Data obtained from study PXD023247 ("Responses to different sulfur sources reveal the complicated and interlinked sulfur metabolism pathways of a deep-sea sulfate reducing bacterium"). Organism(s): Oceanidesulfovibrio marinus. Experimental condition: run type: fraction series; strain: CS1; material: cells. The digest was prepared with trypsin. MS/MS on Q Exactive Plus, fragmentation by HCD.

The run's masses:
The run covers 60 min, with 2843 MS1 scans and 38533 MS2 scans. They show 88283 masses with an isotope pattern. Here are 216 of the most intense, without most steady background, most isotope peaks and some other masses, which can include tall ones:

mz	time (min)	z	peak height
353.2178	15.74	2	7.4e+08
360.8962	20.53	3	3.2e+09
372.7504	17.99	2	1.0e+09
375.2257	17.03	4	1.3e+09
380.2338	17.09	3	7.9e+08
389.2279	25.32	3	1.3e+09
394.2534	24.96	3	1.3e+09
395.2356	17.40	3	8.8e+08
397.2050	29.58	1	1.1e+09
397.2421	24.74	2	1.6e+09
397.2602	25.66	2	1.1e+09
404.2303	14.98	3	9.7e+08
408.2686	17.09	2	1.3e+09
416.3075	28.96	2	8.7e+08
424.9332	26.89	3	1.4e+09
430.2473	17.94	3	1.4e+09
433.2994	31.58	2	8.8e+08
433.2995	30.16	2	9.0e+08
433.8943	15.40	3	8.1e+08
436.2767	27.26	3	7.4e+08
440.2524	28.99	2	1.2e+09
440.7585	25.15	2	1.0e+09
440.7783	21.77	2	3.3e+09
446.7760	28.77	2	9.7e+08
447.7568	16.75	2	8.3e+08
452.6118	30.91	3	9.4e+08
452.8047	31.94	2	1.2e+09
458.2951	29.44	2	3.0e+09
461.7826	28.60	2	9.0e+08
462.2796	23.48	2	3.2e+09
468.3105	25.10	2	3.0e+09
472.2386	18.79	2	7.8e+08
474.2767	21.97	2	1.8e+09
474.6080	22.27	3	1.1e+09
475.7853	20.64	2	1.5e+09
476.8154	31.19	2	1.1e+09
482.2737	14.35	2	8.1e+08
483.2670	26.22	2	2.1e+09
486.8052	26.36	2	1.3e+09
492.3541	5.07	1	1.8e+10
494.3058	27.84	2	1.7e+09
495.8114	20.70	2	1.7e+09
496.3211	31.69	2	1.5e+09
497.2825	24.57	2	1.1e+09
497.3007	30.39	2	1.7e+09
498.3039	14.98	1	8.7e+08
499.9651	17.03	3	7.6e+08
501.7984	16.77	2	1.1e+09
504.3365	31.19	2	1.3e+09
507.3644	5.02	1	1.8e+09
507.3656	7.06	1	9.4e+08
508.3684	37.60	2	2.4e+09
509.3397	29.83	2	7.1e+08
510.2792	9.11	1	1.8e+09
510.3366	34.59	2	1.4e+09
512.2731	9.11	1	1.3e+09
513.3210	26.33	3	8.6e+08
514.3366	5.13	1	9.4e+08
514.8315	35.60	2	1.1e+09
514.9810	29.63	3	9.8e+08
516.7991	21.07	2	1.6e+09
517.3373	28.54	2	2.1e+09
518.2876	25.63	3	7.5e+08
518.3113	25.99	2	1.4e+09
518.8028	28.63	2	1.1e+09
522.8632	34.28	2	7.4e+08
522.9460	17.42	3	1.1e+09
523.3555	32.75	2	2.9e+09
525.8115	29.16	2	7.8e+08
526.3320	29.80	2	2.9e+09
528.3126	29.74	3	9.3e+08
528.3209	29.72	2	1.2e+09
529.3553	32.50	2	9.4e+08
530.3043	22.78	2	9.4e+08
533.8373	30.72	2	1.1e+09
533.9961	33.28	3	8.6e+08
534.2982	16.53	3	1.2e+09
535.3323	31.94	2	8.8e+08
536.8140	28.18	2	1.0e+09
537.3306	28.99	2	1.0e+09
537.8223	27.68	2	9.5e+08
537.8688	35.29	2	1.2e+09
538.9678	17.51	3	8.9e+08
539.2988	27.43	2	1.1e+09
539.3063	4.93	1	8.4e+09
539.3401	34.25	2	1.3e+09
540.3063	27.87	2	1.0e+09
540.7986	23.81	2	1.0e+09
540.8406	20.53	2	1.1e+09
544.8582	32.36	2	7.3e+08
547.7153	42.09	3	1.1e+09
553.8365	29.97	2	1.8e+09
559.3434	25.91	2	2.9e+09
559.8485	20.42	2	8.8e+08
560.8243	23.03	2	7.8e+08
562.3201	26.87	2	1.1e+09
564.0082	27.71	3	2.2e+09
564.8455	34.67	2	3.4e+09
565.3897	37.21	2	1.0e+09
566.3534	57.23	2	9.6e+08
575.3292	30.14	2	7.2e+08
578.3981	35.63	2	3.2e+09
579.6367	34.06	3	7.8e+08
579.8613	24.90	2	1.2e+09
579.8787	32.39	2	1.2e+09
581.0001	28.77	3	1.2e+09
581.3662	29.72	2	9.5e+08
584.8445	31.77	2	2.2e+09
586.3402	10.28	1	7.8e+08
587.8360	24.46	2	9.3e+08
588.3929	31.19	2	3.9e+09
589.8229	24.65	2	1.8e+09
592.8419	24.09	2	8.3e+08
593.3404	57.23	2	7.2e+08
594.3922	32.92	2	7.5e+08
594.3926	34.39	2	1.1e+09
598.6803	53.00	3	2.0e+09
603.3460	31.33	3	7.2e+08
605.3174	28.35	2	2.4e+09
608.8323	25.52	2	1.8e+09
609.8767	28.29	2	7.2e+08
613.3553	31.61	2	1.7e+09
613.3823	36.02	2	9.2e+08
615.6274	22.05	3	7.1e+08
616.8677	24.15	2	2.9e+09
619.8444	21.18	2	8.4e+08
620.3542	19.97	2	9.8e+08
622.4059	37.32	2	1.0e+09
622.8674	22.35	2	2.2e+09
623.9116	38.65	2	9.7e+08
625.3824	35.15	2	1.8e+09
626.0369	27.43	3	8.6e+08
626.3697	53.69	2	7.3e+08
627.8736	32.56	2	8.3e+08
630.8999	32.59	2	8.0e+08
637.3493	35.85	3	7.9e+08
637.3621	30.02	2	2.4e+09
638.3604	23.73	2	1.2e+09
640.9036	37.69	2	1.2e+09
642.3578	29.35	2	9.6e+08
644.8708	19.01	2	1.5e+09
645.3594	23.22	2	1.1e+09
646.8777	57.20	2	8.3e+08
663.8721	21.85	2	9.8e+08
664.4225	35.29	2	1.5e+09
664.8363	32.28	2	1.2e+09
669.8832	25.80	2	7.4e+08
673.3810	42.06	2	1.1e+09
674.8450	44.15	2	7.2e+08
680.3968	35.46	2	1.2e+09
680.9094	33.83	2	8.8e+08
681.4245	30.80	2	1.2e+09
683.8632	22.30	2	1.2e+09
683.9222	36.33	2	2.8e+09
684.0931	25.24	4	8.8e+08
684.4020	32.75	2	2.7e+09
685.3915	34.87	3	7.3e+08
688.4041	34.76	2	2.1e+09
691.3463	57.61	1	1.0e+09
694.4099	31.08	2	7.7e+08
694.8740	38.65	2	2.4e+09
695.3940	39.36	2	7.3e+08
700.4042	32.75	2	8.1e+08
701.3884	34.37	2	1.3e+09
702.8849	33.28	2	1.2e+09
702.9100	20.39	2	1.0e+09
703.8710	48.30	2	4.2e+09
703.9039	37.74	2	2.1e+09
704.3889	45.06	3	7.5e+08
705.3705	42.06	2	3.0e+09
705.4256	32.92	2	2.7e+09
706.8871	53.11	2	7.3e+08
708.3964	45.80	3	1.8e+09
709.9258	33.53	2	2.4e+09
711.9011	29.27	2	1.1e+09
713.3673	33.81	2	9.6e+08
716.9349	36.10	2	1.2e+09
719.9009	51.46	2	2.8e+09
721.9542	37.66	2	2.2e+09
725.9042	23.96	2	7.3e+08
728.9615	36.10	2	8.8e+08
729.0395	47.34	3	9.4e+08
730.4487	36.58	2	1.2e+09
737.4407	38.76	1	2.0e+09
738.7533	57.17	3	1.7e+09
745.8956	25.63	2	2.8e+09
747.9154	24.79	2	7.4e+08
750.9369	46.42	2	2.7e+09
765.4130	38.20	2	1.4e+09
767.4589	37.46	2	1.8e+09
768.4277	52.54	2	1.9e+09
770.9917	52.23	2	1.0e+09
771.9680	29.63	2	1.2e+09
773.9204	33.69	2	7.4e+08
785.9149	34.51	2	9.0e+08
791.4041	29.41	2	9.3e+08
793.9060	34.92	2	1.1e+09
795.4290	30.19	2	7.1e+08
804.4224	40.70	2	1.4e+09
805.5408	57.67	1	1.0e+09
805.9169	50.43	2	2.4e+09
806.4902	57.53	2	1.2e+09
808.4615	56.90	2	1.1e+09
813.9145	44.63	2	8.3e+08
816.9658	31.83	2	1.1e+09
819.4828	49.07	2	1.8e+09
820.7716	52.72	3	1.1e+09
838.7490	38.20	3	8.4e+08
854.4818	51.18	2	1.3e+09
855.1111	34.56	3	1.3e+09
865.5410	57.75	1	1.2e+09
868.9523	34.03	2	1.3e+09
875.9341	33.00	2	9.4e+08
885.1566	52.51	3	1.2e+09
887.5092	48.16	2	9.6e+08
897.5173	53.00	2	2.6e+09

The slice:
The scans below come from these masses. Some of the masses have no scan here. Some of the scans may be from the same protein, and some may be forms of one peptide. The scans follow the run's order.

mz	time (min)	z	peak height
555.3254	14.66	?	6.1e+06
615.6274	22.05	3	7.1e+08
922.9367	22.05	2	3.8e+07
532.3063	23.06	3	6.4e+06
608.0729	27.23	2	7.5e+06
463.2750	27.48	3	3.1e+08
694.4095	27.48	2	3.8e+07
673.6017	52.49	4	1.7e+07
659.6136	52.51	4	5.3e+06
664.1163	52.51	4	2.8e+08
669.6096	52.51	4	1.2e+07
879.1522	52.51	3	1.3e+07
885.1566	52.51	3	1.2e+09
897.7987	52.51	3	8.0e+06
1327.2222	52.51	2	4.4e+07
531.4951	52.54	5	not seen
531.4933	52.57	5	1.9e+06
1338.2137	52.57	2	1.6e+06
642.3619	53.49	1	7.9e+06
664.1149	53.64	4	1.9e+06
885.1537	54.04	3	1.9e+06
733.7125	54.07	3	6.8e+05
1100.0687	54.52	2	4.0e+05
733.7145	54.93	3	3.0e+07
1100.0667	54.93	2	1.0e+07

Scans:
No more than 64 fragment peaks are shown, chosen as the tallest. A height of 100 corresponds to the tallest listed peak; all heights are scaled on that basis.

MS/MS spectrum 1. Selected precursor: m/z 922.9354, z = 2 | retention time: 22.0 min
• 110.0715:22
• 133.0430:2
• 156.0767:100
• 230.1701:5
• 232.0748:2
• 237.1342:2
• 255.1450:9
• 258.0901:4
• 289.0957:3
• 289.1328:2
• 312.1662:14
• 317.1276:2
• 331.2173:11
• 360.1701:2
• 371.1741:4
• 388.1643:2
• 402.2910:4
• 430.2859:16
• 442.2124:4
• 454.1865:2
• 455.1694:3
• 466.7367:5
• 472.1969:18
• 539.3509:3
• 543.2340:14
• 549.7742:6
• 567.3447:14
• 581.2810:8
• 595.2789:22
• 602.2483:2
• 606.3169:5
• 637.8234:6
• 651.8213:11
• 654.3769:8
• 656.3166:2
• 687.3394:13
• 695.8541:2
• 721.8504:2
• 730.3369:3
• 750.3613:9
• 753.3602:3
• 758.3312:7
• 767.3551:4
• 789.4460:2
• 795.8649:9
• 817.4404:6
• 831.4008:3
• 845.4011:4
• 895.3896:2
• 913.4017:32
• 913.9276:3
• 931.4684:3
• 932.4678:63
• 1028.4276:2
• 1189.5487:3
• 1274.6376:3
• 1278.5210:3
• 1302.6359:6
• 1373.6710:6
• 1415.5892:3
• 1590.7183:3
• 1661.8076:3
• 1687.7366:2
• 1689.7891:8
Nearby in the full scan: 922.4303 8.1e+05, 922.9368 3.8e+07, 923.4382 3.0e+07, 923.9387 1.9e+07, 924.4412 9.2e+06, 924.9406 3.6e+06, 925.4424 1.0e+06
Proposed sequence: (tmt)-TVHSYDPC(cam)IAC(cam)GVH [almost certain, 99%]
From: Periplasmic [NiFe] hydrogenase large subunit (DQK91_07035, A0A6P1ZIP9)
Labelled peaks: y1 = 156.0767, y2 = 255.1450, y3 = 312.1662, y4 = 472.1969, y5 = 543.2340, y6 = 656.3166, y8 = 913.4017, y9 = 1028.4276, y11 = 1278.5210, y12 = 1415.5892, b1 = 331.2173, b2 = 430.2859, b3 = 567.3447, b4 = 654.3769, b5 = 817.4404, b6 = 932.4678, b8 = 1189.5487, b8++ = 595.2789, b9 = 1302.6359, b9++ = 651.8213, b10 = 1373.6710, b10++ = 687.3394, b11++ = 767.3551, b12 = 1590.7183, b12++ = 795.8649, b13 = 1689.7891, b13++ = 845.4011, y2-H2O = 237.1342, y4-H2O = 454.1865, a2 = 402.2910, a3 = 539.3509, a5 = 789.4460, a9 = 1274.6376, parent-H2O++ = 913.9276, int. AC(cam) = 232.0748, int. PC(cam) = 258.0901, int. AC(cam)G = 289.0957, int. C(cam)GV = 317.1276, int. PC(cam)I = 371.1741, int. HSY = 388.1643, int. PC(cam)IA = 442.2124, imm(H) = 110.0715, imm(C(cam)) = 133.0430, tag ion = 230.1701

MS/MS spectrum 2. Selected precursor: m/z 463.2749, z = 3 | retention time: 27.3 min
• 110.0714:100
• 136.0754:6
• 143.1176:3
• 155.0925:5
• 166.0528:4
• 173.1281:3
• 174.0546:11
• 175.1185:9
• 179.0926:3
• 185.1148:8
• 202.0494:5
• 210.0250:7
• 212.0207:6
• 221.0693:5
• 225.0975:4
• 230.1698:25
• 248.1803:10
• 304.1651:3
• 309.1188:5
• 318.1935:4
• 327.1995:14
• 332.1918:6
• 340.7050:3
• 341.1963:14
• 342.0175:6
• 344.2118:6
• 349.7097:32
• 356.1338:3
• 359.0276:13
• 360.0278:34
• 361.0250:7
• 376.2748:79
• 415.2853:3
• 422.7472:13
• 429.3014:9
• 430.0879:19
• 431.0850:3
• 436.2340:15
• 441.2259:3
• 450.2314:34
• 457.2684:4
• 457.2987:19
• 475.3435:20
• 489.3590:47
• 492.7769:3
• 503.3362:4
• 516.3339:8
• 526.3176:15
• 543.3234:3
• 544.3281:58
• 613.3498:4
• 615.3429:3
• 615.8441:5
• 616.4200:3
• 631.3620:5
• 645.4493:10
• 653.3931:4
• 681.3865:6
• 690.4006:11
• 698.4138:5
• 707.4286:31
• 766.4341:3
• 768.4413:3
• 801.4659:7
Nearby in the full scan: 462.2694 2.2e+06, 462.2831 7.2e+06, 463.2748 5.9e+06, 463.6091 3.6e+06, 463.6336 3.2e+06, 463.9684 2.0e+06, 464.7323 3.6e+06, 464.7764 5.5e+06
Proposed sequence: (tmt)-GGLSHW(diox)IK(tmt) [highly likely, 90%]
From: Periplasmic [NiFe] hydrogenase large subunit (DQK91_07035, A0A6P1ZIP9)
Labelled peaks: y1 = 376.2748, y2 = 489.3590, y3 = 707.4286, y4++ = 422.7472, b2 = 344.2118, b3 = 457.2987, b4 = 544.3281, b5 = 681.3865, b5++ = 341.1963, b6++ = 450.2314, y3-NH3 = 690.4006, b4-H2O = 526.3176, b5-H2O++ = 332.1918, b6-H2O++ = 441.2259, a3 = 429.3014, a4 = 516.3339, a5 = 653.3931, parent-H2O+++ = 457.2684, int. SH = 225.0975, int. HW(diox) = 356.1338, imm(H) = 110.0714, tag ion = 230.1698

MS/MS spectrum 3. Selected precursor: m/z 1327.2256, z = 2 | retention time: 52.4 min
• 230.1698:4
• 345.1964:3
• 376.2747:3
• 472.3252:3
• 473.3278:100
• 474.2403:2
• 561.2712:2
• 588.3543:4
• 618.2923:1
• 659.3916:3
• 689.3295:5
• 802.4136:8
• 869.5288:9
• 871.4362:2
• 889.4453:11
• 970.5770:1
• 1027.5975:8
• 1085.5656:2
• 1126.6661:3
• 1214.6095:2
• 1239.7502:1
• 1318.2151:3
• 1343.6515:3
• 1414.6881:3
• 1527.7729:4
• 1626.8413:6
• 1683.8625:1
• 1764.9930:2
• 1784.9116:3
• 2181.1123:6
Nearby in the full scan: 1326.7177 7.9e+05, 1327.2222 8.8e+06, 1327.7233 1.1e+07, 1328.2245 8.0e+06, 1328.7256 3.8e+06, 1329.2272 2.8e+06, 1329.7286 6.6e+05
Proposed sequence: (tmt)-DESGALSPVEEALVGTPIADPK(tmt) [almost certain, 99%]
From: Periplasmic [NiFe] hydrogenase large subunit (DQK91_07035, A0A6P1ZIP9)
Labelled peaks: y1 = 376.2747, y2 = 473.3278, y3 = 588.3543, y4 = 659.3916, y6 = 869.5288, y7 = 970.5770, y8 = 1027.5975, y9 = 1126.6661, y10 = 1239.7502, y15 = 1764.9930, b1 = 345.1964, b2 = 474.2403, b3 = 561.2712, b4 = 618.2923, b5 = 689.3295, b6 = 802.4136, b7 = 889.4453, b9 = 1085.5656, b10 = 1214.6095, b11 = 1343.6515, b12 = 1414.6881, b13 = 1527.7729, b14 = 1626.8413, b15 = 1683.8625, b16 = 1784.9116, b20 = 2181.1123, b7-H2O = 871.4362, parent-H2O++ = 1318.2151, tag ion = 230.1698

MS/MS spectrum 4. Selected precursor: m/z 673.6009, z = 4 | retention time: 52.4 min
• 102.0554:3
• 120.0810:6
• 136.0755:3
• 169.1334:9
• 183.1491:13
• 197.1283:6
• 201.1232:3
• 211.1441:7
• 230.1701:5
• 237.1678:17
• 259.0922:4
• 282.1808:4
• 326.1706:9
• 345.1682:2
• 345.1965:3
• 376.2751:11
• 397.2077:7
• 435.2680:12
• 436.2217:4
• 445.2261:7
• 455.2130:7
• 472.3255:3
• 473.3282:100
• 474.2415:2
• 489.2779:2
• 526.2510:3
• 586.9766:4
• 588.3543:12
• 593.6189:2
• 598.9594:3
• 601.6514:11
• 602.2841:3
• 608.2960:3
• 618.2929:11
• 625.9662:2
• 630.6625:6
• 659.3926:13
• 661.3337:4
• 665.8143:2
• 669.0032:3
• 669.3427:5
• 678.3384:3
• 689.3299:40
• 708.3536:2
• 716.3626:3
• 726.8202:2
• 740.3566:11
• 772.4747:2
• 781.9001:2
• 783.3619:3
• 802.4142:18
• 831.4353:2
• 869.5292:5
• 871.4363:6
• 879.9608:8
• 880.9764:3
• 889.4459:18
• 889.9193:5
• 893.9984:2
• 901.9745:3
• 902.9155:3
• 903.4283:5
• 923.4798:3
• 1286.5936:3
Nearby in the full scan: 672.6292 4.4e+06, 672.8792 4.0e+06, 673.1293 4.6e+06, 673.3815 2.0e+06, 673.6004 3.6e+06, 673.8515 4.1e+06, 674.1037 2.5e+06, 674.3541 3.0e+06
Compared with scan 3, the neutral mass is about 37.94 Da heavier. Shared peaks include that scan's b5, b6, b7, y1, y2, y3, y4 and y6.
Proposed sequence: (tmt)-DESGALSPVEEALVGTPIADPK(tmt) + a calcium ion in place of two protons (+37.947 Da) (site open) [highly likely, 90%]
From: Periplasmic [NiFe] hydrogenase large subunit (DQK91_07035, A0A6P1ZIP9)
Labelled peaks: y1 = 376.2751, y2 = 473.3282, y2++ = 237.1678, y3 = 588.3543, y4 = 659.3926, y5 = 772.4747, y6 = 869.5292, y6++ = 435.2680, y15++ = 901.9745, b1 = 345.1965, b2 = 474.2415, b4 = 618.2929, b5 = 689.3299, b6 = 802.4142, b7 = 889.4459, b7-H2O = 871.4363, a5 = 661.3337, parent-NH3++++ = 669.3427, int. PV-CO = 169.1334, int. PI-CO = 183.1491, int. PV = 197.1283, int. LS = 201.1232, int. PI = 211.1441, int. PIA = 282.1808, int. PIAD = 397.2077, imm(E) = 102.0554, tag ion = 230.1701

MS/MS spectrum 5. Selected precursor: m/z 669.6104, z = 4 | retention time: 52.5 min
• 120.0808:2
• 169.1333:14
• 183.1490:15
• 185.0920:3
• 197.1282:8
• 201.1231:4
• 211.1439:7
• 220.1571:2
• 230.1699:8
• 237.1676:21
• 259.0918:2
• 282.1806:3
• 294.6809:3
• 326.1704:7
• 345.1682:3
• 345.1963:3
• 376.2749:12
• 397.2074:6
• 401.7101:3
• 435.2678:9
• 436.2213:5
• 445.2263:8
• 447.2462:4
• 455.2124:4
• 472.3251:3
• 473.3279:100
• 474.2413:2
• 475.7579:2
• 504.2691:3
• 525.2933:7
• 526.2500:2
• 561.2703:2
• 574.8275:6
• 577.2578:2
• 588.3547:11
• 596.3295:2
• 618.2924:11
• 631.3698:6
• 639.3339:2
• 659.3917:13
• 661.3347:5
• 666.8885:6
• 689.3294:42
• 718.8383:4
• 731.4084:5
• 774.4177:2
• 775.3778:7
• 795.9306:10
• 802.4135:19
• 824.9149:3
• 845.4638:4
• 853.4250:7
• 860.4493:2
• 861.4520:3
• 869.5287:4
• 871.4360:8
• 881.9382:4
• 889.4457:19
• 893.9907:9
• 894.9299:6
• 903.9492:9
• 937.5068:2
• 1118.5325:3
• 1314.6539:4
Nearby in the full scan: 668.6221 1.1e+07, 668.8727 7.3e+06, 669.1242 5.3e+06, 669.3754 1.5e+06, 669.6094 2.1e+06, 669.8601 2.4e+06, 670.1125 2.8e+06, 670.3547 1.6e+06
Proposed sequence: unidentified

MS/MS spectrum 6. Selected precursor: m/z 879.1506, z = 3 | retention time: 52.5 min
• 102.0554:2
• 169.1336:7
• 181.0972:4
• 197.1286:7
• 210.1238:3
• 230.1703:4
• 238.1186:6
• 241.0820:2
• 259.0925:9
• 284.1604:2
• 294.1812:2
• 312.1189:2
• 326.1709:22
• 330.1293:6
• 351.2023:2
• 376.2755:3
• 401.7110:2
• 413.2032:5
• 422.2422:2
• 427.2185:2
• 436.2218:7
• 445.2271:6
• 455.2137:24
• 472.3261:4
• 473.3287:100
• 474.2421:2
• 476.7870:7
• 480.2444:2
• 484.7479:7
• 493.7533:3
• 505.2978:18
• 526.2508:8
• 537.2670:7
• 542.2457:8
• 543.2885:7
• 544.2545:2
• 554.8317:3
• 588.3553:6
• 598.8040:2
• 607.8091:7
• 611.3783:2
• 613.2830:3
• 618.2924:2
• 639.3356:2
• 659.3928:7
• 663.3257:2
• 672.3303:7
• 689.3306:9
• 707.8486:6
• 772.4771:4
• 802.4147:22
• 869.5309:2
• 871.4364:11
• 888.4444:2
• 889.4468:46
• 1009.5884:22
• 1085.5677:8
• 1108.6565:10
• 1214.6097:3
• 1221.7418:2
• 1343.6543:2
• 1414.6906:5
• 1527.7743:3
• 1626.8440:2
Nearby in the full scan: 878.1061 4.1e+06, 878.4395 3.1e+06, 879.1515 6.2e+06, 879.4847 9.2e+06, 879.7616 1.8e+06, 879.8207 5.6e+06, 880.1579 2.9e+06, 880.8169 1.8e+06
Relative to scan 3, this peptide measures about 18.01 Da lighter. Recurring here: scan 3's b12, b13, b14, y1, y2, y3, y4 and y6. Moved by the same mass: that scan's y8 to 1009.5884, y9 to 1108.6565, y10 to 1221.7418.
Proposed sequence: (tmt)-DESGALSPVEEALVGT(-h2o)PIADPK(tmt) [highly likely, 90%]
From: Periplasmic [NiFe] hydrogenase large subunit (DQK91_07035, A0A6P1ZIP9)
Labelled peaks: y1 = 376.2755, y2 = 473.3287, y3 = 588.3553, y4 = 659.3928, y5 = 772.4771, y6 = 869.5309, y7++ = 476.7870, y8 = 1009.5884, y8++ = 505.2978, y9 = 1108.6565, y9++ = 554.8317, y10 = 1221.7418, y10++ = 611.3783, b2 = 474.2421, b4 = 618.2924, b5 = 689.3306, b6 = 802.4147, b7 = 889.4468, b9 = 1085.5677, b10 = 1214.6097, b11 = 1343.6543, b12 = 1414.6906, b13 = 1527.7743, b14 = 1626.8440, b7-H2O = 871.4364, int. PV-CO = 169.1336, int. T(-h2o)P = 181.0972, int. PV = 197.1286, int. GT(-h2o)P = 238.1186, int. EE-H2O = 241.0820, int. EE = 259.0925, int. SPV = 284.1604, int. T(-h2o)PI = 294.1812, int. EEA-H2O = 312.1189, int. PVE = 326.1709, int. EEA = 330.1293, int. GT(-h2o)PI = 351.2023, int. SPVE = 413.2032, int. PVEE = 455.2137, int. PVEEA = 526.2508, int. PVEEAL = 639.3356, imm(E) = 102.0554, tag ion = 230.1703

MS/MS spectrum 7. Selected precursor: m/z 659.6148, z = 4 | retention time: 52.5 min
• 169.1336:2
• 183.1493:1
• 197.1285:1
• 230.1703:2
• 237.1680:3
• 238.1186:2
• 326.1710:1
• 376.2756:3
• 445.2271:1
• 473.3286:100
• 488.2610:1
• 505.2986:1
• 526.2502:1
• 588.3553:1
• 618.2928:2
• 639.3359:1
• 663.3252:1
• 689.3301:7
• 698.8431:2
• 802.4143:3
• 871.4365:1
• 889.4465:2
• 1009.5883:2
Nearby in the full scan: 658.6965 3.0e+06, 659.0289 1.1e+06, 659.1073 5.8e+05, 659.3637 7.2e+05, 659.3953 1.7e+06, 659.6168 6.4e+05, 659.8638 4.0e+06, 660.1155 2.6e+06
Proposed sequence: (tmt)-DESGALSPVEEALVGT(-h2o)PIADPK(tmt) [less likely, 20%] / (tmt)-DESGALSPVEE(-h2o)ALVGTPIADPK(tmt) [less likely, 5%] / (tmt)-DESGALSPVE(-h2o)EALVGTPIADPK(tmt) [less likely, 5%]
These differ only in where the modification sits.
From: Periplasmic [NiFe] hydrogenase large subunit (DQK91_07035, A0A6P1ZIP9), if the peptide is right
Labelled peaks, taking the likeliest candidate: y1 = 376.2756, y2 = 473.3286, y2++ = 237.1680, y3 = 588.3553, y8 = 1009.5883, y8++ = 505.2986, b4 = 618.2928, b5 = 689.3301, b6 = 802.4143, b7 = 889.4465, b7-H2O = 871.4365, int. PV-CO = 169.1336, int. PV = 197.1285, int. GT(-h2o)P = 238.1186, int. PVE = 326.1710, int. PVEEA = 526.2502, int. PVEEAL = 639.3359, tag ion = 230.1703

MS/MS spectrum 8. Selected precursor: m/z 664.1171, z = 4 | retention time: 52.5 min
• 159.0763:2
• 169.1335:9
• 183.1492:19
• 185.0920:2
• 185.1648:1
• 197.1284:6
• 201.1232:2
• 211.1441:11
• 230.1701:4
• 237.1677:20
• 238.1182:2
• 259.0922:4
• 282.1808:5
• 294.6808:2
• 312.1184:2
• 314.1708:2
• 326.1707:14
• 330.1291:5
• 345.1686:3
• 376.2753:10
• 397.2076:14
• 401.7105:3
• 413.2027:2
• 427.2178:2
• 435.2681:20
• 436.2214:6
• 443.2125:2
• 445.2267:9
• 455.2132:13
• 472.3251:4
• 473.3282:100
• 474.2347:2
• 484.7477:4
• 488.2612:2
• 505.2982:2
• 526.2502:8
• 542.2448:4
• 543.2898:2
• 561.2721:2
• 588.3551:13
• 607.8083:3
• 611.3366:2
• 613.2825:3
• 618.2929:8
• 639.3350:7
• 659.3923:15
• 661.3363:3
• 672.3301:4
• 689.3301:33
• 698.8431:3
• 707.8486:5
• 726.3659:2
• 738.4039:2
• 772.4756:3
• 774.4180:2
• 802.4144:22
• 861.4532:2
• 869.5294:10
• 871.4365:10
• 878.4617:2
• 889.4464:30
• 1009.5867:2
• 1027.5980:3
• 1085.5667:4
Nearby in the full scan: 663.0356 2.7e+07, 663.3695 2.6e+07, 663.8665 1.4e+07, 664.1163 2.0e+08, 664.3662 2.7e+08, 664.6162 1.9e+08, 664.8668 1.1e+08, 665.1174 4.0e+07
Same neutral mass as scan 3, at another charge and at about the same time. Recurring here: scan 3's b7, b9, y1, y2, y3, y4, y6 and y8.
Proposed sequence: (tmt)-DESGALSPVEEALVGTPIADPK(tmt) [almost certain, 99%]
From: Periplasmic [NiFe] hydrogenase large subunit (DQK91_07035, A0A6P1ZIP9)
Labelled peaks: y1 = 376.2753, y2 = 473.3282, y2++ = 237.1677, y3 = 588.3551, y3++ = 294.6808, y4 = 659.3923, y5 = 772.4756, y6 = 869.5294, y6++ = 435.2681, y8 = 1027.5980, b2 = 474.2347, b3 = 561.2721, b4 = 618.2929, b5 = 689.3301, b6 = 802.4144, b7 = 889.4464, b9 = 1085.5667, y8-H2O = 1009.5867, y8-H2O++ = 505.2982, b7-H2O = 871.4365, a5 = 661.3363, a6 = 774.4180, a7 = 861.4532, int. GT = 159.0763, int. PV-CO = 169.1335, int. PI-CO = 183.1492, int. SP = 185.0920, int. PV = 197.1284, int. LS = 201.1232, int. PI = 211.1441, int. EE = 259.0922, int. PIA = 282.1808, int. EEA-H2O = 312.1184, int. EAL = 314.1708, int. PVE = 326.1707, int. EEA = 330.1291, int. PIAD = 397.2076, int. SPVE = 413.2027, int. EEAL = 443.2125, int. PVEE = 455.2132, int. PVEEA = 526.2502, int. PVEEAL = 639.3350, tag ion = 230.1701

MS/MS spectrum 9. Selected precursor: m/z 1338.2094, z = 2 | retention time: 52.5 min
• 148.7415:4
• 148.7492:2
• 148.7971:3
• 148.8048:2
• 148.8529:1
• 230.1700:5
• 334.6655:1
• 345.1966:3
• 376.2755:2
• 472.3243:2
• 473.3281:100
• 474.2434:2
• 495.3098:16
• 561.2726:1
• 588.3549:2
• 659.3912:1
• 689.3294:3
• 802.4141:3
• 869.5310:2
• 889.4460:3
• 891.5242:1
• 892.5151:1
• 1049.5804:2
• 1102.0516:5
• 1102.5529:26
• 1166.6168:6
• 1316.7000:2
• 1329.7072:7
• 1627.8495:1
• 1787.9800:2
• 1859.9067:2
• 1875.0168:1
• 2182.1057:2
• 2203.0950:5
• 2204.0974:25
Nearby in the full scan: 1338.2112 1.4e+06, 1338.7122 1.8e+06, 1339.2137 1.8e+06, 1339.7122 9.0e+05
Proposed sequence: not identified

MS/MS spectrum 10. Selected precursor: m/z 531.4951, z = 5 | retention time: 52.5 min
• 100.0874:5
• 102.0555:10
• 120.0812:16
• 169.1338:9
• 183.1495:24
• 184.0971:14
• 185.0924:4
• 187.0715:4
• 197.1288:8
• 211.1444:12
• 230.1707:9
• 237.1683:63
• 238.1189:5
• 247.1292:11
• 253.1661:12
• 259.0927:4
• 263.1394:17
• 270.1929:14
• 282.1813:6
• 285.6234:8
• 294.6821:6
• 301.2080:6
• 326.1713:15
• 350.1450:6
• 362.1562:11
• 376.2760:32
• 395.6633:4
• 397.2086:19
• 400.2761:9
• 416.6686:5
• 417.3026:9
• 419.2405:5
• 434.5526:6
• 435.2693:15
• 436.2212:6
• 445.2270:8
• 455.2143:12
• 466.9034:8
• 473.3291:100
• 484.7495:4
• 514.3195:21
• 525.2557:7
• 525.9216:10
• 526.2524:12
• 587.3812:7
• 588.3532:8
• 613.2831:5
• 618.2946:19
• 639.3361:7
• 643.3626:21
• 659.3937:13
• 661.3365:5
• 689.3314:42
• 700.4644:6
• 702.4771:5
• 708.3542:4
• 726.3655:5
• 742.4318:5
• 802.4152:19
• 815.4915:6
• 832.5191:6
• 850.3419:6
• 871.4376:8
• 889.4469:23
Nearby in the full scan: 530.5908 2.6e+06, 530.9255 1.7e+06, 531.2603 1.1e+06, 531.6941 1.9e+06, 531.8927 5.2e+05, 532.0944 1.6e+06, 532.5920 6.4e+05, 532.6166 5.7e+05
Same neutral mass as scan 8, at another charge and at about the same time. Recurring here: that scan's b7, y1, y2, y2++, y3, y3++, y4 and y6++.
Proposed sequence: (tmt)-DESGALSPVEEALVGTPIADPK(tmt) [highly likely, 90%]
From: Periplasmic [NiFe] hydrogenase large subunit (DQK91_07035, A0A6P1ZIP9)
Labelled peaks: y1 = 376.2760, y2 = 473.3291, y2++ = 237.1683, y3 = 588.3532, y3++ = 294.6821, y4 = 659.3937, y6++ = 435.2693, b4 = 618.2946, b5 = 689.3314, b6 = 802.4152, b7 = 889.4469, b7-H2O = 871.4376, a5 = 661.3365, int. PV-CO = 169.1338, int. PI-CO = 183.1495, int. SP = 185.0924, int. AD = 187.0715, int. PV = 197.1288, int. PI = 211.1444, int. EE = 259.0927, int. PIA = 282.1813, int. PVE = 326.1713, int. PIAD = 397.2086, int. PVEE = 455.2143, int. PVEEA = 526.2524, int. PVEEAL = 639.3361, imm(E) = 102.0555, tag ion = 230.1707

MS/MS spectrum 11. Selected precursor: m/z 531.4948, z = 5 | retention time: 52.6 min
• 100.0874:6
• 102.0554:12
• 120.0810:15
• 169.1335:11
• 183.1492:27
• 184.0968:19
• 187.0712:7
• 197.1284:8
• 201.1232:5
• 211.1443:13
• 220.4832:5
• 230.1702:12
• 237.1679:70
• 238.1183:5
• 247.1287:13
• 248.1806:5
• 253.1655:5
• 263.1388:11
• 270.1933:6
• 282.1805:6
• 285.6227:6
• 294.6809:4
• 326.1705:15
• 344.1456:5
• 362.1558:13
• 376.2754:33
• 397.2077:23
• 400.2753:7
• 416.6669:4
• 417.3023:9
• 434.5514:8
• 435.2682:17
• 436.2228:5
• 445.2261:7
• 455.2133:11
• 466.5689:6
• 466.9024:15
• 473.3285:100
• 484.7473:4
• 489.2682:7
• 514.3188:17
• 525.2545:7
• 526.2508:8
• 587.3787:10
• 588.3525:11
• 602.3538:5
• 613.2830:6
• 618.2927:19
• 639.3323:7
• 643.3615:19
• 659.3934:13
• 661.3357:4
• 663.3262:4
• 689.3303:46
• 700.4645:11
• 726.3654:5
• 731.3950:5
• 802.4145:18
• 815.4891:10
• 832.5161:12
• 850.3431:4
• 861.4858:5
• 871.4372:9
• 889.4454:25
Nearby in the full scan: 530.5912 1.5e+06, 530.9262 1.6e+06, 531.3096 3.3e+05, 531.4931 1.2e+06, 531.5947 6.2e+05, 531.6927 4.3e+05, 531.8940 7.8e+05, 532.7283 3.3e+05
Same neutral mass as scan 3, in a different charge state and at about the same time. Recurring here: that scan's b4, b5, b6, b7, y1, y2, y3 and y4.
Proposed sequence: (tmt)-DESGALSPVEEALVGTPIADPK(tmt) [highly likely, 90%]
From: Periplasmic [NiFe] hydrogenase large subunit (DQK91_07035, A0A6P1ZIP9)
Labelled peaks: y1 = 376.2754, y2 = 473.3285, y2++ = 237.1679, y3 = 588.3525, y3++ = 294.6809, y4 = 659.3934, y6++ = 435.2682, b4 = 618.2927, b5 = 689.3303, b6 = 802.4145, b7 = 889.4454, b7-H2O = 871.4372, a5 = 661.3357, int. PV-CO = 169.1335, int. PI-CO = 183.1492, int. AD = 187.0712, int. PV = 197.1284, int. LS = 201.1232, int. PI = 211.1443, int. PIA = 282.1805, int. PVE = 326.1705, int. PIAD = 397.2077, int. PVEE = 455.2133, int. PVEEA = 526.2508, int. PVEEAL = 639.3323, imm(E) = 102.0554, tag ion = 230.1702

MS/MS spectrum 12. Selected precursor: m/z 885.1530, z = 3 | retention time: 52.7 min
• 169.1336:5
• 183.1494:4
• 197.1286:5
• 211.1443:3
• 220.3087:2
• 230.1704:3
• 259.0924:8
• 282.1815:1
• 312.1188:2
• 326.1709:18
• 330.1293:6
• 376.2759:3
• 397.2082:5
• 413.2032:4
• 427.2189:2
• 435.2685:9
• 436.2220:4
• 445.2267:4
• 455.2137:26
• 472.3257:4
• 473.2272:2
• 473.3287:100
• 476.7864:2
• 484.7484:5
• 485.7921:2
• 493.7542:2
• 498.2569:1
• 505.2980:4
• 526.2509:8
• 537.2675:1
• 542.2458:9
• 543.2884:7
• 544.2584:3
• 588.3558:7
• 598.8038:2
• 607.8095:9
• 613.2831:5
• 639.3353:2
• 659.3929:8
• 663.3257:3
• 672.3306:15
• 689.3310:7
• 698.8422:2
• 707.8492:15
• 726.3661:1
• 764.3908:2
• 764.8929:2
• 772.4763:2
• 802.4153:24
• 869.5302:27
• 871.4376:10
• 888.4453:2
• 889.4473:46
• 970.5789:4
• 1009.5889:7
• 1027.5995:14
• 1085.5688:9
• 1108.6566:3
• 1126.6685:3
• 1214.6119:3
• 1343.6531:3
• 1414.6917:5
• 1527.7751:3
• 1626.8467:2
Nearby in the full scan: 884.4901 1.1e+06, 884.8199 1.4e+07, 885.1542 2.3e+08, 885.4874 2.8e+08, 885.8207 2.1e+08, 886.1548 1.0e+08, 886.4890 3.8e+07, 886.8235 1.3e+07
The same neutral mass as scan 11, at another charge and at about the same time. Recurring here: scan 11's b5, b6, b7, y1, y2, y3, y4 and y6++.
Proposed sequence: (tmt)-DESGALSPVEEALVGTPIADPK(tmt) [almost certain, 99%]
From: Periplasmic [NiFe] hydrogenase large subunit (DQK91_07035, A0A6P1ZIP9)
Labelled peaks: y1 = 376.2759, y2 = 473.3287, y3 = 588.3558, y4 = 659.3929, y5 = 772.4763, y6 = 869.5302, y6++ = 435.2685, y7 = 970.5789, y7++ = 485.7921, y8 = 1027.5995, y9 = 1126.6685, b5 = 689.3310, b6 = 802.4153, b7 = 889.4473, b9 = 1085.5688, b10 = 1214.6119, b11 = 1343.6531, b12 = 1414.6917, b13 = 1527.7751, b14 = 1626.8467, y7-H2O++ = 476.7864, y8-H2O = 1009.5889, y8-H2O++ = 505.2980, y9-H2O = 1108.6566, b7-H2O = 871.4376, int. PV-CO = 169.1336, int. PI-CO = 183.1494, int. PV = 197.1286, int. PI = 211.1443, int. EE = 259.0924, int. PIA = 282.1815, int. EEA-H2O = 312.1188, int. PVE = 326.1709, int. EEA = 330.1293, int. PIAD = 397.2082, int. SPVE = 413.2032, int. PVEE = 455.2137, int. PVEEA = 526.2509, int. PVEEAL = 639.3353, tag ion = 230.1704

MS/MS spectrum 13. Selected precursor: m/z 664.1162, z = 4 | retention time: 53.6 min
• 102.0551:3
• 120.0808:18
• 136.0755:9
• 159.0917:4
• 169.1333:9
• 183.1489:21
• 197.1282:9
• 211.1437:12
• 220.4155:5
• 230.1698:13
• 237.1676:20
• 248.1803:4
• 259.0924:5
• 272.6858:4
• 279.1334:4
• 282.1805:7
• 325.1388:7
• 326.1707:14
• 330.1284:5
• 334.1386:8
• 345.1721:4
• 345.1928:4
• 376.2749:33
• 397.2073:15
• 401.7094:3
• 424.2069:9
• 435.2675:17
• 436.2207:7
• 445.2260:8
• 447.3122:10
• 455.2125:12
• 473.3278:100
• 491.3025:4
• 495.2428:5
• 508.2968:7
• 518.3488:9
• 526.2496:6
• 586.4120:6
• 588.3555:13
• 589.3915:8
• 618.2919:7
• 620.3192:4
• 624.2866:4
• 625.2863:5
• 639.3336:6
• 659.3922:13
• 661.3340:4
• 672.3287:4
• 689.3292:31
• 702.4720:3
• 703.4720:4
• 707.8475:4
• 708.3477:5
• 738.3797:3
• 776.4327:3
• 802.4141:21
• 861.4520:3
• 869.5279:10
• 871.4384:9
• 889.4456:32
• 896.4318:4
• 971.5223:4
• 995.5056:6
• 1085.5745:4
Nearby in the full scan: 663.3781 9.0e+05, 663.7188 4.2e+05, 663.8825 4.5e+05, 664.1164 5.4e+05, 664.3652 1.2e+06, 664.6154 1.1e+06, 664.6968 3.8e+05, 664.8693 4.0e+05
The same neutral mass as scan 3, in a different charge state. Recurring here: scan 3's b6, b7, b9, y1, y2, y3, y4 and y6.
Proposed sequence: (tmt)-DESGALSPVEEALVGTPIADPK(tmt) [almost certain, 99%]
From: Periplasmic [NiFe] hydrogenase large subunit (DQK91_07035, A0A6P1ZIP9)
Labelled peaks: y1 = 376.2749, y2 = 473.3278, y2++ = 237.1676, y3 = 588.3555, y4 = 659.3922, y6 = 869.5279, y6++ = 435.2675, b1 = 345.1928, b4 = 618.2919, b5 = 689.3292, b6 = 802.4141, b7 = 889.4456, b9 = 1085.5745, y13-NH3++ = 776.4327, b7-H2O = 871.4384, a5 = 661.3340, a7 = 861.4520, int. PV-CO = 169.1333, int. PI-CO = 183.1489, int. PV = 197.1282, int. PI = 211.1437, int. EE = 259.0924, int. PIA = 282.1805, int. PVE = 326.1707, int. EEA = 330.1284, int. PIAD = 397.2073, int. PVEE = 455.2125, int. PVEEA = 526.2496, int. PVEEAL = 639.3336, imm(E) = 102.0551, tag ion = 230.1698

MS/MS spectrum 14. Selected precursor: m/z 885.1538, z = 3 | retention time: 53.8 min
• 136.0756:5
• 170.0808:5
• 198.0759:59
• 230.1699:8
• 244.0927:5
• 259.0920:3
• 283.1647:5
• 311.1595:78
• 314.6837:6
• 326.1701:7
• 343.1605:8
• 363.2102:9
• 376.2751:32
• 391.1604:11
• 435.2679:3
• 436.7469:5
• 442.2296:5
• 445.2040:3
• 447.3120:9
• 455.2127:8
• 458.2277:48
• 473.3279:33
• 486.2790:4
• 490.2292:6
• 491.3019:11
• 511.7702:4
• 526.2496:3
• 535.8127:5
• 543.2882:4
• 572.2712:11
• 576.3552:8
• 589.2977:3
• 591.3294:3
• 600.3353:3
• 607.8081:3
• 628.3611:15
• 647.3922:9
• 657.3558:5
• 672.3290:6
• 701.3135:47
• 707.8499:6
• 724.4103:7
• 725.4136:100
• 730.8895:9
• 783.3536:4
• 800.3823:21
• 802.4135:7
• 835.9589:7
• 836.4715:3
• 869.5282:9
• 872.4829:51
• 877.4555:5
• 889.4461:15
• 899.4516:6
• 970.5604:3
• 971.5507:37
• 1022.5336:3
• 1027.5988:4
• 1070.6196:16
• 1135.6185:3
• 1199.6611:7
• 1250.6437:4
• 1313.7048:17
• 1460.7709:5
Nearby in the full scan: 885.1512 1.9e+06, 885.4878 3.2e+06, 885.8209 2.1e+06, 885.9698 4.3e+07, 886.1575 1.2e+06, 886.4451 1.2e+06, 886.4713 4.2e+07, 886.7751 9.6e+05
Same neutral mass as scan 8, in a different charge state. Shared peaks include scan 8's b6, b7, y1, y2, y6, y6++ and y8.
Proposed sequence: (tmt)-DESGALSPVEEALVGTPIADPK(tmt) [highly likely, 90%]
From: Periplasmic [NiFe] hydrogenase large subunit (DQK91_07035, A0A6P1ZIP9)
Labelled peaks: y1 = 376.2751, y2 = 473.3279, y6 = 869.5282, y6++ = 435.2679, y8 = 1027.5988, b6 = 802.4135, b7 = 889.4461, tag ion = 230.1699

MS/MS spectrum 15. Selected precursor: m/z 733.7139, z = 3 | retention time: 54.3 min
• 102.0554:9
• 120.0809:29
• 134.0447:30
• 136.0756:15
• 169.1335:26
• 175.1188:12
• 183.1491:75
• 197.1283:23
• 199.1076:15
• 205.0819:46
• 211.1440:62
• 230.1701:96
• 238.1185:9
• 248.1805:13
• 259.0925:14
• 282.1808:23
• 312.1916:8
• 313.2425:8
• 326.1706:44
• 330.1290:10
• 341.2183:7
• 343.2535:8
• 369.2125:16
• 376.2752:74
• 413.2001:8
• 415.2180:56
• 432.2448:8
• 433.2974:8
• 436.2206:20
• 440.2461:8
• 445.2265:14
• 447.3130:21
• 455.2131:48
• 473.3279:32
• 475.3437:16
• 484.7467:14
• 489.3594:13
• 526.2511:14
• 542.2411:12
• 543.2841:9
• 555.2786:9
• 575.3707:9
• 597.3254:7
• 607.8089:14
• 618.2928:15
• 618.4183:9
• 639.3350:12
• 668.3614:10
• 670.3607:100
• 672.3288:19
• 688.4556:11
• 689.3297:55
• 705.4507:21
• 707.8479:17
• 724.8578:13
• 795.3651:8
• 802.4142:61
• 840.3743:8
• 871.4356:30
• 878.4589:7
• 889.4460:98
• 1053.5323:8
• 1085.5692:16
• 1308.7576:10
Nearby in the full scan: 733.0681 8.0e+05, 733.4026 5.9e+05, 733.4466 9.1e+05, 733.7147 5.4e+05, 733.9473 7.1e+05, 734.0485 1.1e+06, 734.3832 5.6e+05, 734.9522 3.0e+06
Relative to scan 13, this peptide measures about 454.32 Da lighter. The peaks in common include scan 13's b4, b5, b6, b7 and b9. Shifted by that mass: that scan's y3 to 134.0447 (y1 here), y4 to 205.0819 (y2 here), y6 to 415.2180 (y4 here).
Proposed sequence: (tmt)-DESGALSPVEEALVGTPIAD [highly likely, 90%]
From: Periplasmic [NiFe] hydrogenase large subunit (DQK91_07035, A0A6P1ZIP9)
Labelled peaks: y1 = 134.0447, y2 = 205.0819, y4 = 415.2180, b4 = 618.2928, b5 = 689.3297, b6 = 802.4142, b7 = 889.4460, b9 = 1085.5692, y6-H2O = 555.2786, b7-H2O = 871.4356, int. PIA = 282.1808, int. TPI = 312.1916, int. PVE = 326.1706, int. EEA = 330.1290, int. ALVG = 341.2183, int. ALSP = 369.2125, int. SPVE = 413.2001, int. PVEE = 455.2131, int. PVEEA = 526.2511, int. PVEEAL = 639.3350, imm(E) = 102.0554, tag ion = 230.1701

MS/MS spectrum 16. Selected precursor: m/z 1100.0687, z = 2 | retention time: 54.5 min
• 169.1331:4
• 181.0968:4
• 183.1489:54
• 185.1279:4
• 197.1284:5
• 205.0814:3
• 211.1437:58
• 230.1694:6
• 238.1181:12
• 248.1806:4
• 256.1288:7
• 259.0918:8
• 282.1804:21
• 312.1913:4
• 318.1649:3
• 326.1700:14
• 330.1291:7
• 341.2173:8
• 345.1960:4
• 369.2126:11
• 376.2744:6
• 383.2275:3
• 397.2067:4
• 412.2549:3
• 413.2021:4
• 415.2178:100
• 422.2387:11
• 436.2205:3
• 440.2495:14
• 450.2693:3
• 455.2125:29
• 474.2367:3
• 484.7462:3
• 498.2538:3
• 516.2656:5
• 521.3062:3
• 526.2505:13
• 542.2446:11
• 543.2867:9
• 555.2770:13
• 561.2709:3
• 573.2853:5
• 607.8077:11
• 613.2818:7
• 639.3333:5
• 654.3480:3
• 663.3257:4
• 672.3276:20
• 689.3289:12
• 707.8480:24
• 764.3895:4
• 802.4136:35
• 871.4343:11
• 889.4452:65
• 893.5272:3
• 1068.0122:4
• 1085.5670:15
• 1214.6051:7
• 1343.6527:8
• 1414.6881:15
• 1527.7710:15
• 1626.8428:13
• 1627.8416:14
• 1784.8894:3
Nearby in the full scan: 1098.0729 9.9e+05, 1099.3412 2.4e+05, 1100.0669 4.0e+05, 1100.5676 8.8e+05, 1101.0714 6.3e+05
The same neutral mass as scan 15, at another charge and at about the same time. Recurring here: scan 15's b5, b6, b7, b9, y2 and y4.
Proposed sequence: (tmt)-DESGALSPVEEALVGTPIAD [almost certain, 99%]
From: Periplasmic [NiFe] hydrogenase large subunit (DQK91_07035, A0A6P1ZIP9)
Labelled peaks: y2 = 205.0814, y3 = 318.1649, y4 = 415.2178, y5 = 516.2656, y6 = 573.2853, b1 = 345.1960, b2 = 474.2367, b3 = 561.2709, b5 = 689.3289, b6 = 802.4136, b7 = 889.4452, b9 = 1085.5670, b10 = 1214.6051, b11 = 1343.6527, b12 = 1414.6881, b13 = 1527.7710, b14 = 1626.8428, y4-H2O = 397.2067, y5-H2O = 498.2538, y6-H2O = 555.2770, y7-H2O = 654.3480, b7-H2O = 871.4343, int. PV-CO = 169.1331, int. PI-CO = 183.1489, int. AL = 185.1279, int. PV = 197.1284, int. PI = 211.1437, int. GTP-H2O = 238.1181, int. GTP = 256.1288, int. EE = 259.0918, int. PIA = 282.1804, int. TPI = 312.1913, int. PVE = 326.1700, int. EEA = 330.1291, int. ALVG = 341.2173, int. ALSP = 369.2126, int. TPIA = 383.2275, int. SPVE = 413.2021, int. PVEE = 455.2125, int. PVEEA = 526.2505, int. PVEEAL = 639.3333, tag ion = 230.1694, b14 isotope = 1627.8416

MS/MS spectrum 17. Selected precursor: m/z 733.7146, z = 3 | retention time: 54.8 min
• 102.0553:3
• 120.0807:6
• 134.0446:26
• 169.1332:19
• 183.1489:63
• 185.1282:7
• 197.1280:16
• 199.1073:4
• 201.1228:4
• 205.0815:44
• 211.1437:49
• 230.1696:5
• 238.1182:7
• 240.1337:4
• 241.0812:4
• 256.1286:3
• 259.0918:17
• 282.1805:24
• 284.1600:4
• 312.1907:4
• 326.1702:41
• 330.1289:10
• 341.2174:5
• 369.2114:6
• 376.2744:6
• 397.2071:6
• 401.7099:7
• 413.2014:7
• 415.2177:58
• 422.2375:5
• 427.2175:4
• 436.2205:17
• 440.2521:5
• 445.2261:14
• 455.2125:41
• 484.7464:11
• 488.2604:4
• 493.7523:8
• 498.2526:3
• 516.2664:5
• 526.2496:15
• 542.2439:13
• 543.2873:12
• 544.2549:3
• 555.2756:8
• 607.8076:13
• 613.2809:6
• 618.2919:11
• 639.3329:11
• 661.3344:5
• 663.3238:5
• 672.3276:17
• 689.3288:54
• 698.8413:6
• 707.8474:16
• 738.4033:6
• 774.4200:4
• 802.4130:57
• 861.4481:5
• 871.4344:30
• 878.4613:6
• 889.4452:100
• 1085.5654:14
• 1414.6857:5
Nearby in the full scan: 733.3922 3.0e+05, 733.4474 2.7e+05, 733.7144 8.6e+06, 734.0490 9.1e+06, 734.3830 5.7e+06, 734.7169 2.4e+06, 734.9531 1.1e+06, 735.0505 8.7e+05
The same neutral mass as scan 16, at another charge and at about the same time. The peaks in common include scan 16's b5, b6, b7, b9, b12, y2, y4 and y5.
Proposed sequence: (tmt)-DESGALSPVEEALVGTPIAD [almost certain, 99%]
From: Periplasmic [NiFe] hydrogenase large subunit (DQK91_07035, A0A6P1ZIP9)
Labelled peaks: y1 = 134.0446, y2 = 205.0815, y4 = 415.2177, y5 = 516.2664, b4 = 618.2919, b5 = 689.3288, b6 = 802.4130, b7 = 889.4452, b9 = 1085.5654, b12 = 1414.6857, y4-H2O = 397.2071, y5-H2O = 498.2526, y6-H2O = 555.2756, b7-H2O = 871.4344, a5 = 661.3344, a6 = 774.4200, a7 = 861.4481, int. PV-CO = 169.1332, int. PI-CO = 183.1489, int. AL = 185.1282, int. PV = 197.1280, int. TP = 199.1073, int. LS = 201.1228, int. PI = 211.1437, int. GTP-H2O = 238.1182, int. EE-H2O = 241.0812, int. GTP = 256.1286, int. EE = 259.0918, int. PIA = 282.1805, int. SPV = 284.1600, int. TPI = 312.1907, int. PVE = 326.1702, int. EEA = 330.1289, int. ALVG = 341.2174, int. ALSP = 369.2114, int. SPVE = 413.2014, int. PVEE = 455.2125, int. PVEEA = 526.2496, int. PVEEAL = 639.3329, imm(E) = 102.0553, tag ion = 230.1696

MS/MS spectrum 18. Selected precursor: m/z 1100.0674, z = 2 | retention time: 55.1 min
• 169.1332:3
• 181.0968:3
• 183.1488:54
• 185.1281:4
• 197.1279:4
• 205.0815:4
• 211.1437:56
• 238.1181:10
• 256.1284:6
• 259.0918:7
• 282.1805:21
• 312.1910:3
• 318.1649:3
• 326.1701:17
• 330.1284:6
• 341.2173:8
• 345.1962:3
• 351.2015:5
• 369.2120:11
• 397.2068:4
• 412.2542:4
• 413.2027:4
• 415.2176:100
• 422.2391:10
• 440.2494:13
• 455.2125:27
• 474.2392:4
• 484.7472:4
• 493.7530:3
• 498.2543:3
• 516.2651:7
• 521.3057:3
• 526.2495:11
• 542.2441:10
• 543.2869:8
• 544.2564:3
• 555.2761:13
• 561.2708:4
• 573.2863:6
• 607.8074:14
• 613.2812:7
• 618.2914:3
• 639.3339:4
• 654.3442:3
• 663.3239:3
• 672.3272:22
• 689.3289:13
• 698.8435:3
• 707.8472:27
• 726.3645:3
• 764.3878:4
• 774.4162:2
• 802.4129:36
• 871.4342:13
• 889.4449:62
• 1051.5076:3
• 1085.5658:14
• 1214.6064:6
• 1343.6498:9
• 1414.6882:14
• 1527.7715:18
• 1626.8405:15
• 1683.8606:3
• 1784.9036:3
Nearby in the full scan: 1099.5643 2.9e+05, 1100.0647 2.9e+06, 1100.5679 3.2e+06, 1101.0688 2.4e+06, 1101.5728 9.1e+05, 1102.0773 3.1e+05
The same neutral mass as scan 15, in a different charge state. Shared peaks include scan 15's b4, b5, b6, b7, b9, y2 and y4.
Proposed sequence: (tmt)-DESGALSPVEEALVGTPIAD [almost certain, 99%]
From: Periplasmic [NiFe] hydrogenase large subunit (DQK91_07035, A0A6P1ZIP9)
Labelled peaks: y2 = 205.0815, y3 = 318.1649, y4 = 415.2176, y5 = 516.2651, y6 = 573.2863, b1 = 345.1962, b2 = 474.2392, b3 = 561.2708, b4 = 618.2914, b5 = 689.3289, b6 = 802.4129, b7 = 889.4449, b9 = 1085.5658, b10 = 1214.6064, b11 = 1343.6498, b12 = 1414.6882, b13 = 1527.7715, b14 = 1626.8405, b15 = 1683.8606, b16 = 1784.9036, y4-H2O = 397.2068, y5-H2O = 498.2543, y6-H2O = 555.2761, y7-H2O = 654.3442, b7-H2O = 871.4342, a6 = 774.4162, int. PV-CO = 169.1332, int. PI-CO = 183.1488, int. AL = 185.1281, int. PV = 197.1279, int. PI = 211.1437, int. GTP-H2O = 238.1181, int. GTP = 256.1284, int. EE = 259.0918, int. PIA = 282.1805, int. TPI = 312.1910, int. PVE = 326.1701, int. EEA = 330.1284, int. ALVG = 341.2173, int. ALSP = 369.2120, int. SPVE = 413.2027, int. PVEE = 455.2125, int. PVEEA = 526.2495, int. PVEEAL = 639.3339

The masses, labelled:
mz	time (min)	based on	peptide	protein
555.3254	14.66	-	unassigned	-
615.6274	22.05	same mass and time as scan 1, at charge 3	(tmt)-TVHSYDPC(cam)IAC(cam)GVH	Periplasmic [NiFe] hydrogenase large subunit (A0A6P1ZIP9)
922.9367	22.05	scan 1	(tmt)-TVHSYDPC(cam)IAC(cam)GVH	Periplasmic [NiFe] hydrogenase large subunit (A0A6P1ZIP9)
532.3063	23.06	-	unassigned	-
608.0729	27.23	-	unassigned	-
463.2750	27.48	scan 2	(tmt)-GGLSHW(diox)IK(tmt)	Periplasmic [NiFe] hydrogenase large subunit (A0A6P1ZIP9)
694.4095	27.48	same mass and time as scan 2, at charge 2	(tmt)-GGLSHW(diox)IK(tmt)	Periplasmic [NiFe] hydrogenase large subunit (A0A6P1ZIP9)
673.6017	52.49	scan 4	(tmt)-DESGALSPVEEALVGTPIADPK(tmt), carrying a calcium ion in place of two protons (+37.947 Da) at an undetermined site	Periplasmic [NiFe] hydrogenase large subunit (A0A6P1ZIP9)
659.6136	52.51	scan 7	(tmt)-DESGALSPVEEALVGT(-h2o)PIADPK(tmt) (only a guess)	Periplasmic [NiFe] hydrogenase large subunit (A0A6P1ZIP9), if the peptide is right
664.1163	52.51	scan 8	(tmt)-DESGALSPVEEALVGTPIADPK(tmt)	Periplasmic [NiFe] hydrogenase large subunit (A0A6P1ZIP9)
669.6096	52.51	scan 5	unassigned	-
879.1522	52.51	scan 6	(tmt)-DESGALSPVEEALVGT(-h2o)PIADPK(tmt)	Periplasmic [NiFe] hydrogenase large subunit (A0A6P1ZIP9)
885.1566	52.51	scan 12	(tmt)-DESGALSPVEEALVGTPIADPK(tmt)	Periplasmic [NiFe] hydrogenase large subunit (A0A6P1ZIP9)
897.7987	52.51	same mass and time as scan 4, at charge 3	(tmt)-DESGALSPVEEALVGTPIADPK(tmt), carrying a calcium ion in place of two protons (+37.947 Da) at an undetermined site	Periplasmic [NiFe] hydrogenase large subunit (A0A6P1ZIP9)
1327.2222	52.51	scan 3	(tmt)-DESGALSPVEEALVGTPIADPK(tmt)	Periplasmic [NiFe] hydrogenase large subunit (A0A6P1ZIP9)
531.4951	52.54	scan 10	(tmt)-DESGALSPVEEALVGTPIADPK(tmt)	Periplasmic [NiFe] hydrogenase large subunit (A0A6P1ZIP9)
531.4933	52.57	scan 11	(tmt)-DESGALSPVEEALVGTPIADPK(tmt)	Periplasmic [NiFe] hydrogenase large subunit (A0A6P1ZIP9)
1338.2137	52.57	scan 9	unassigned	-
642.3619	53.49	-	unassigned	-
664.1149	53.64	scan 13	(tmt)-DESGALSPVEEALVGTPIADPK(tmt)	Periplasmic [NiFe] hydrogenase large subunit (A0A6P1ZIP9)
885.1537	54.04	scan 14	(tmt)-DESGALSPVEEALVGTPIADPK(tmt)	Periplasmic [NiFe] hydrogenase large subunit (A0A6P1ZIP9)
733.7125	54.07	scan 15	(tmt)-DESGALSPVEEALVGTPIAD	Periplasmic [NiFe] hydrogenase large subunit (A0A6P1ZIP9)
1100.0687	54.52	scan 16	(tmt)-DESGALSPVEEALVGTPIAD	Periplasmic [NiFe] hydrogenase large subunit (A0A6P1ZIP9)
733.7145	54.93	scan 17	(tmt)-DESGALSPVEEALVGTPIAD	Periplasmic [NiFe] hydrogenase large subunit (A0A6P1ZIP9)
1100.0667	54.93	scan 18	(tmt)-DESGALSPVEEALVGTPIAD	Periplasmic [NiFe] hydrogenase large subunit (A0A6P1ZIP9)

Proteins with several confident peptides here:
- Scans 1, 2, 3, 4, 6, 8, 10, 11, 12, 13, 14, 15, 16, 17 and 18: 4 peptides of Periplasmic [NiFe] hydrogenase large subunit (DQK91_07035, A0A6P1ZIP9). These scans cover residues 467-474, 497-518 and 526-539 of its 554 residues. Scan 7 may belong here too.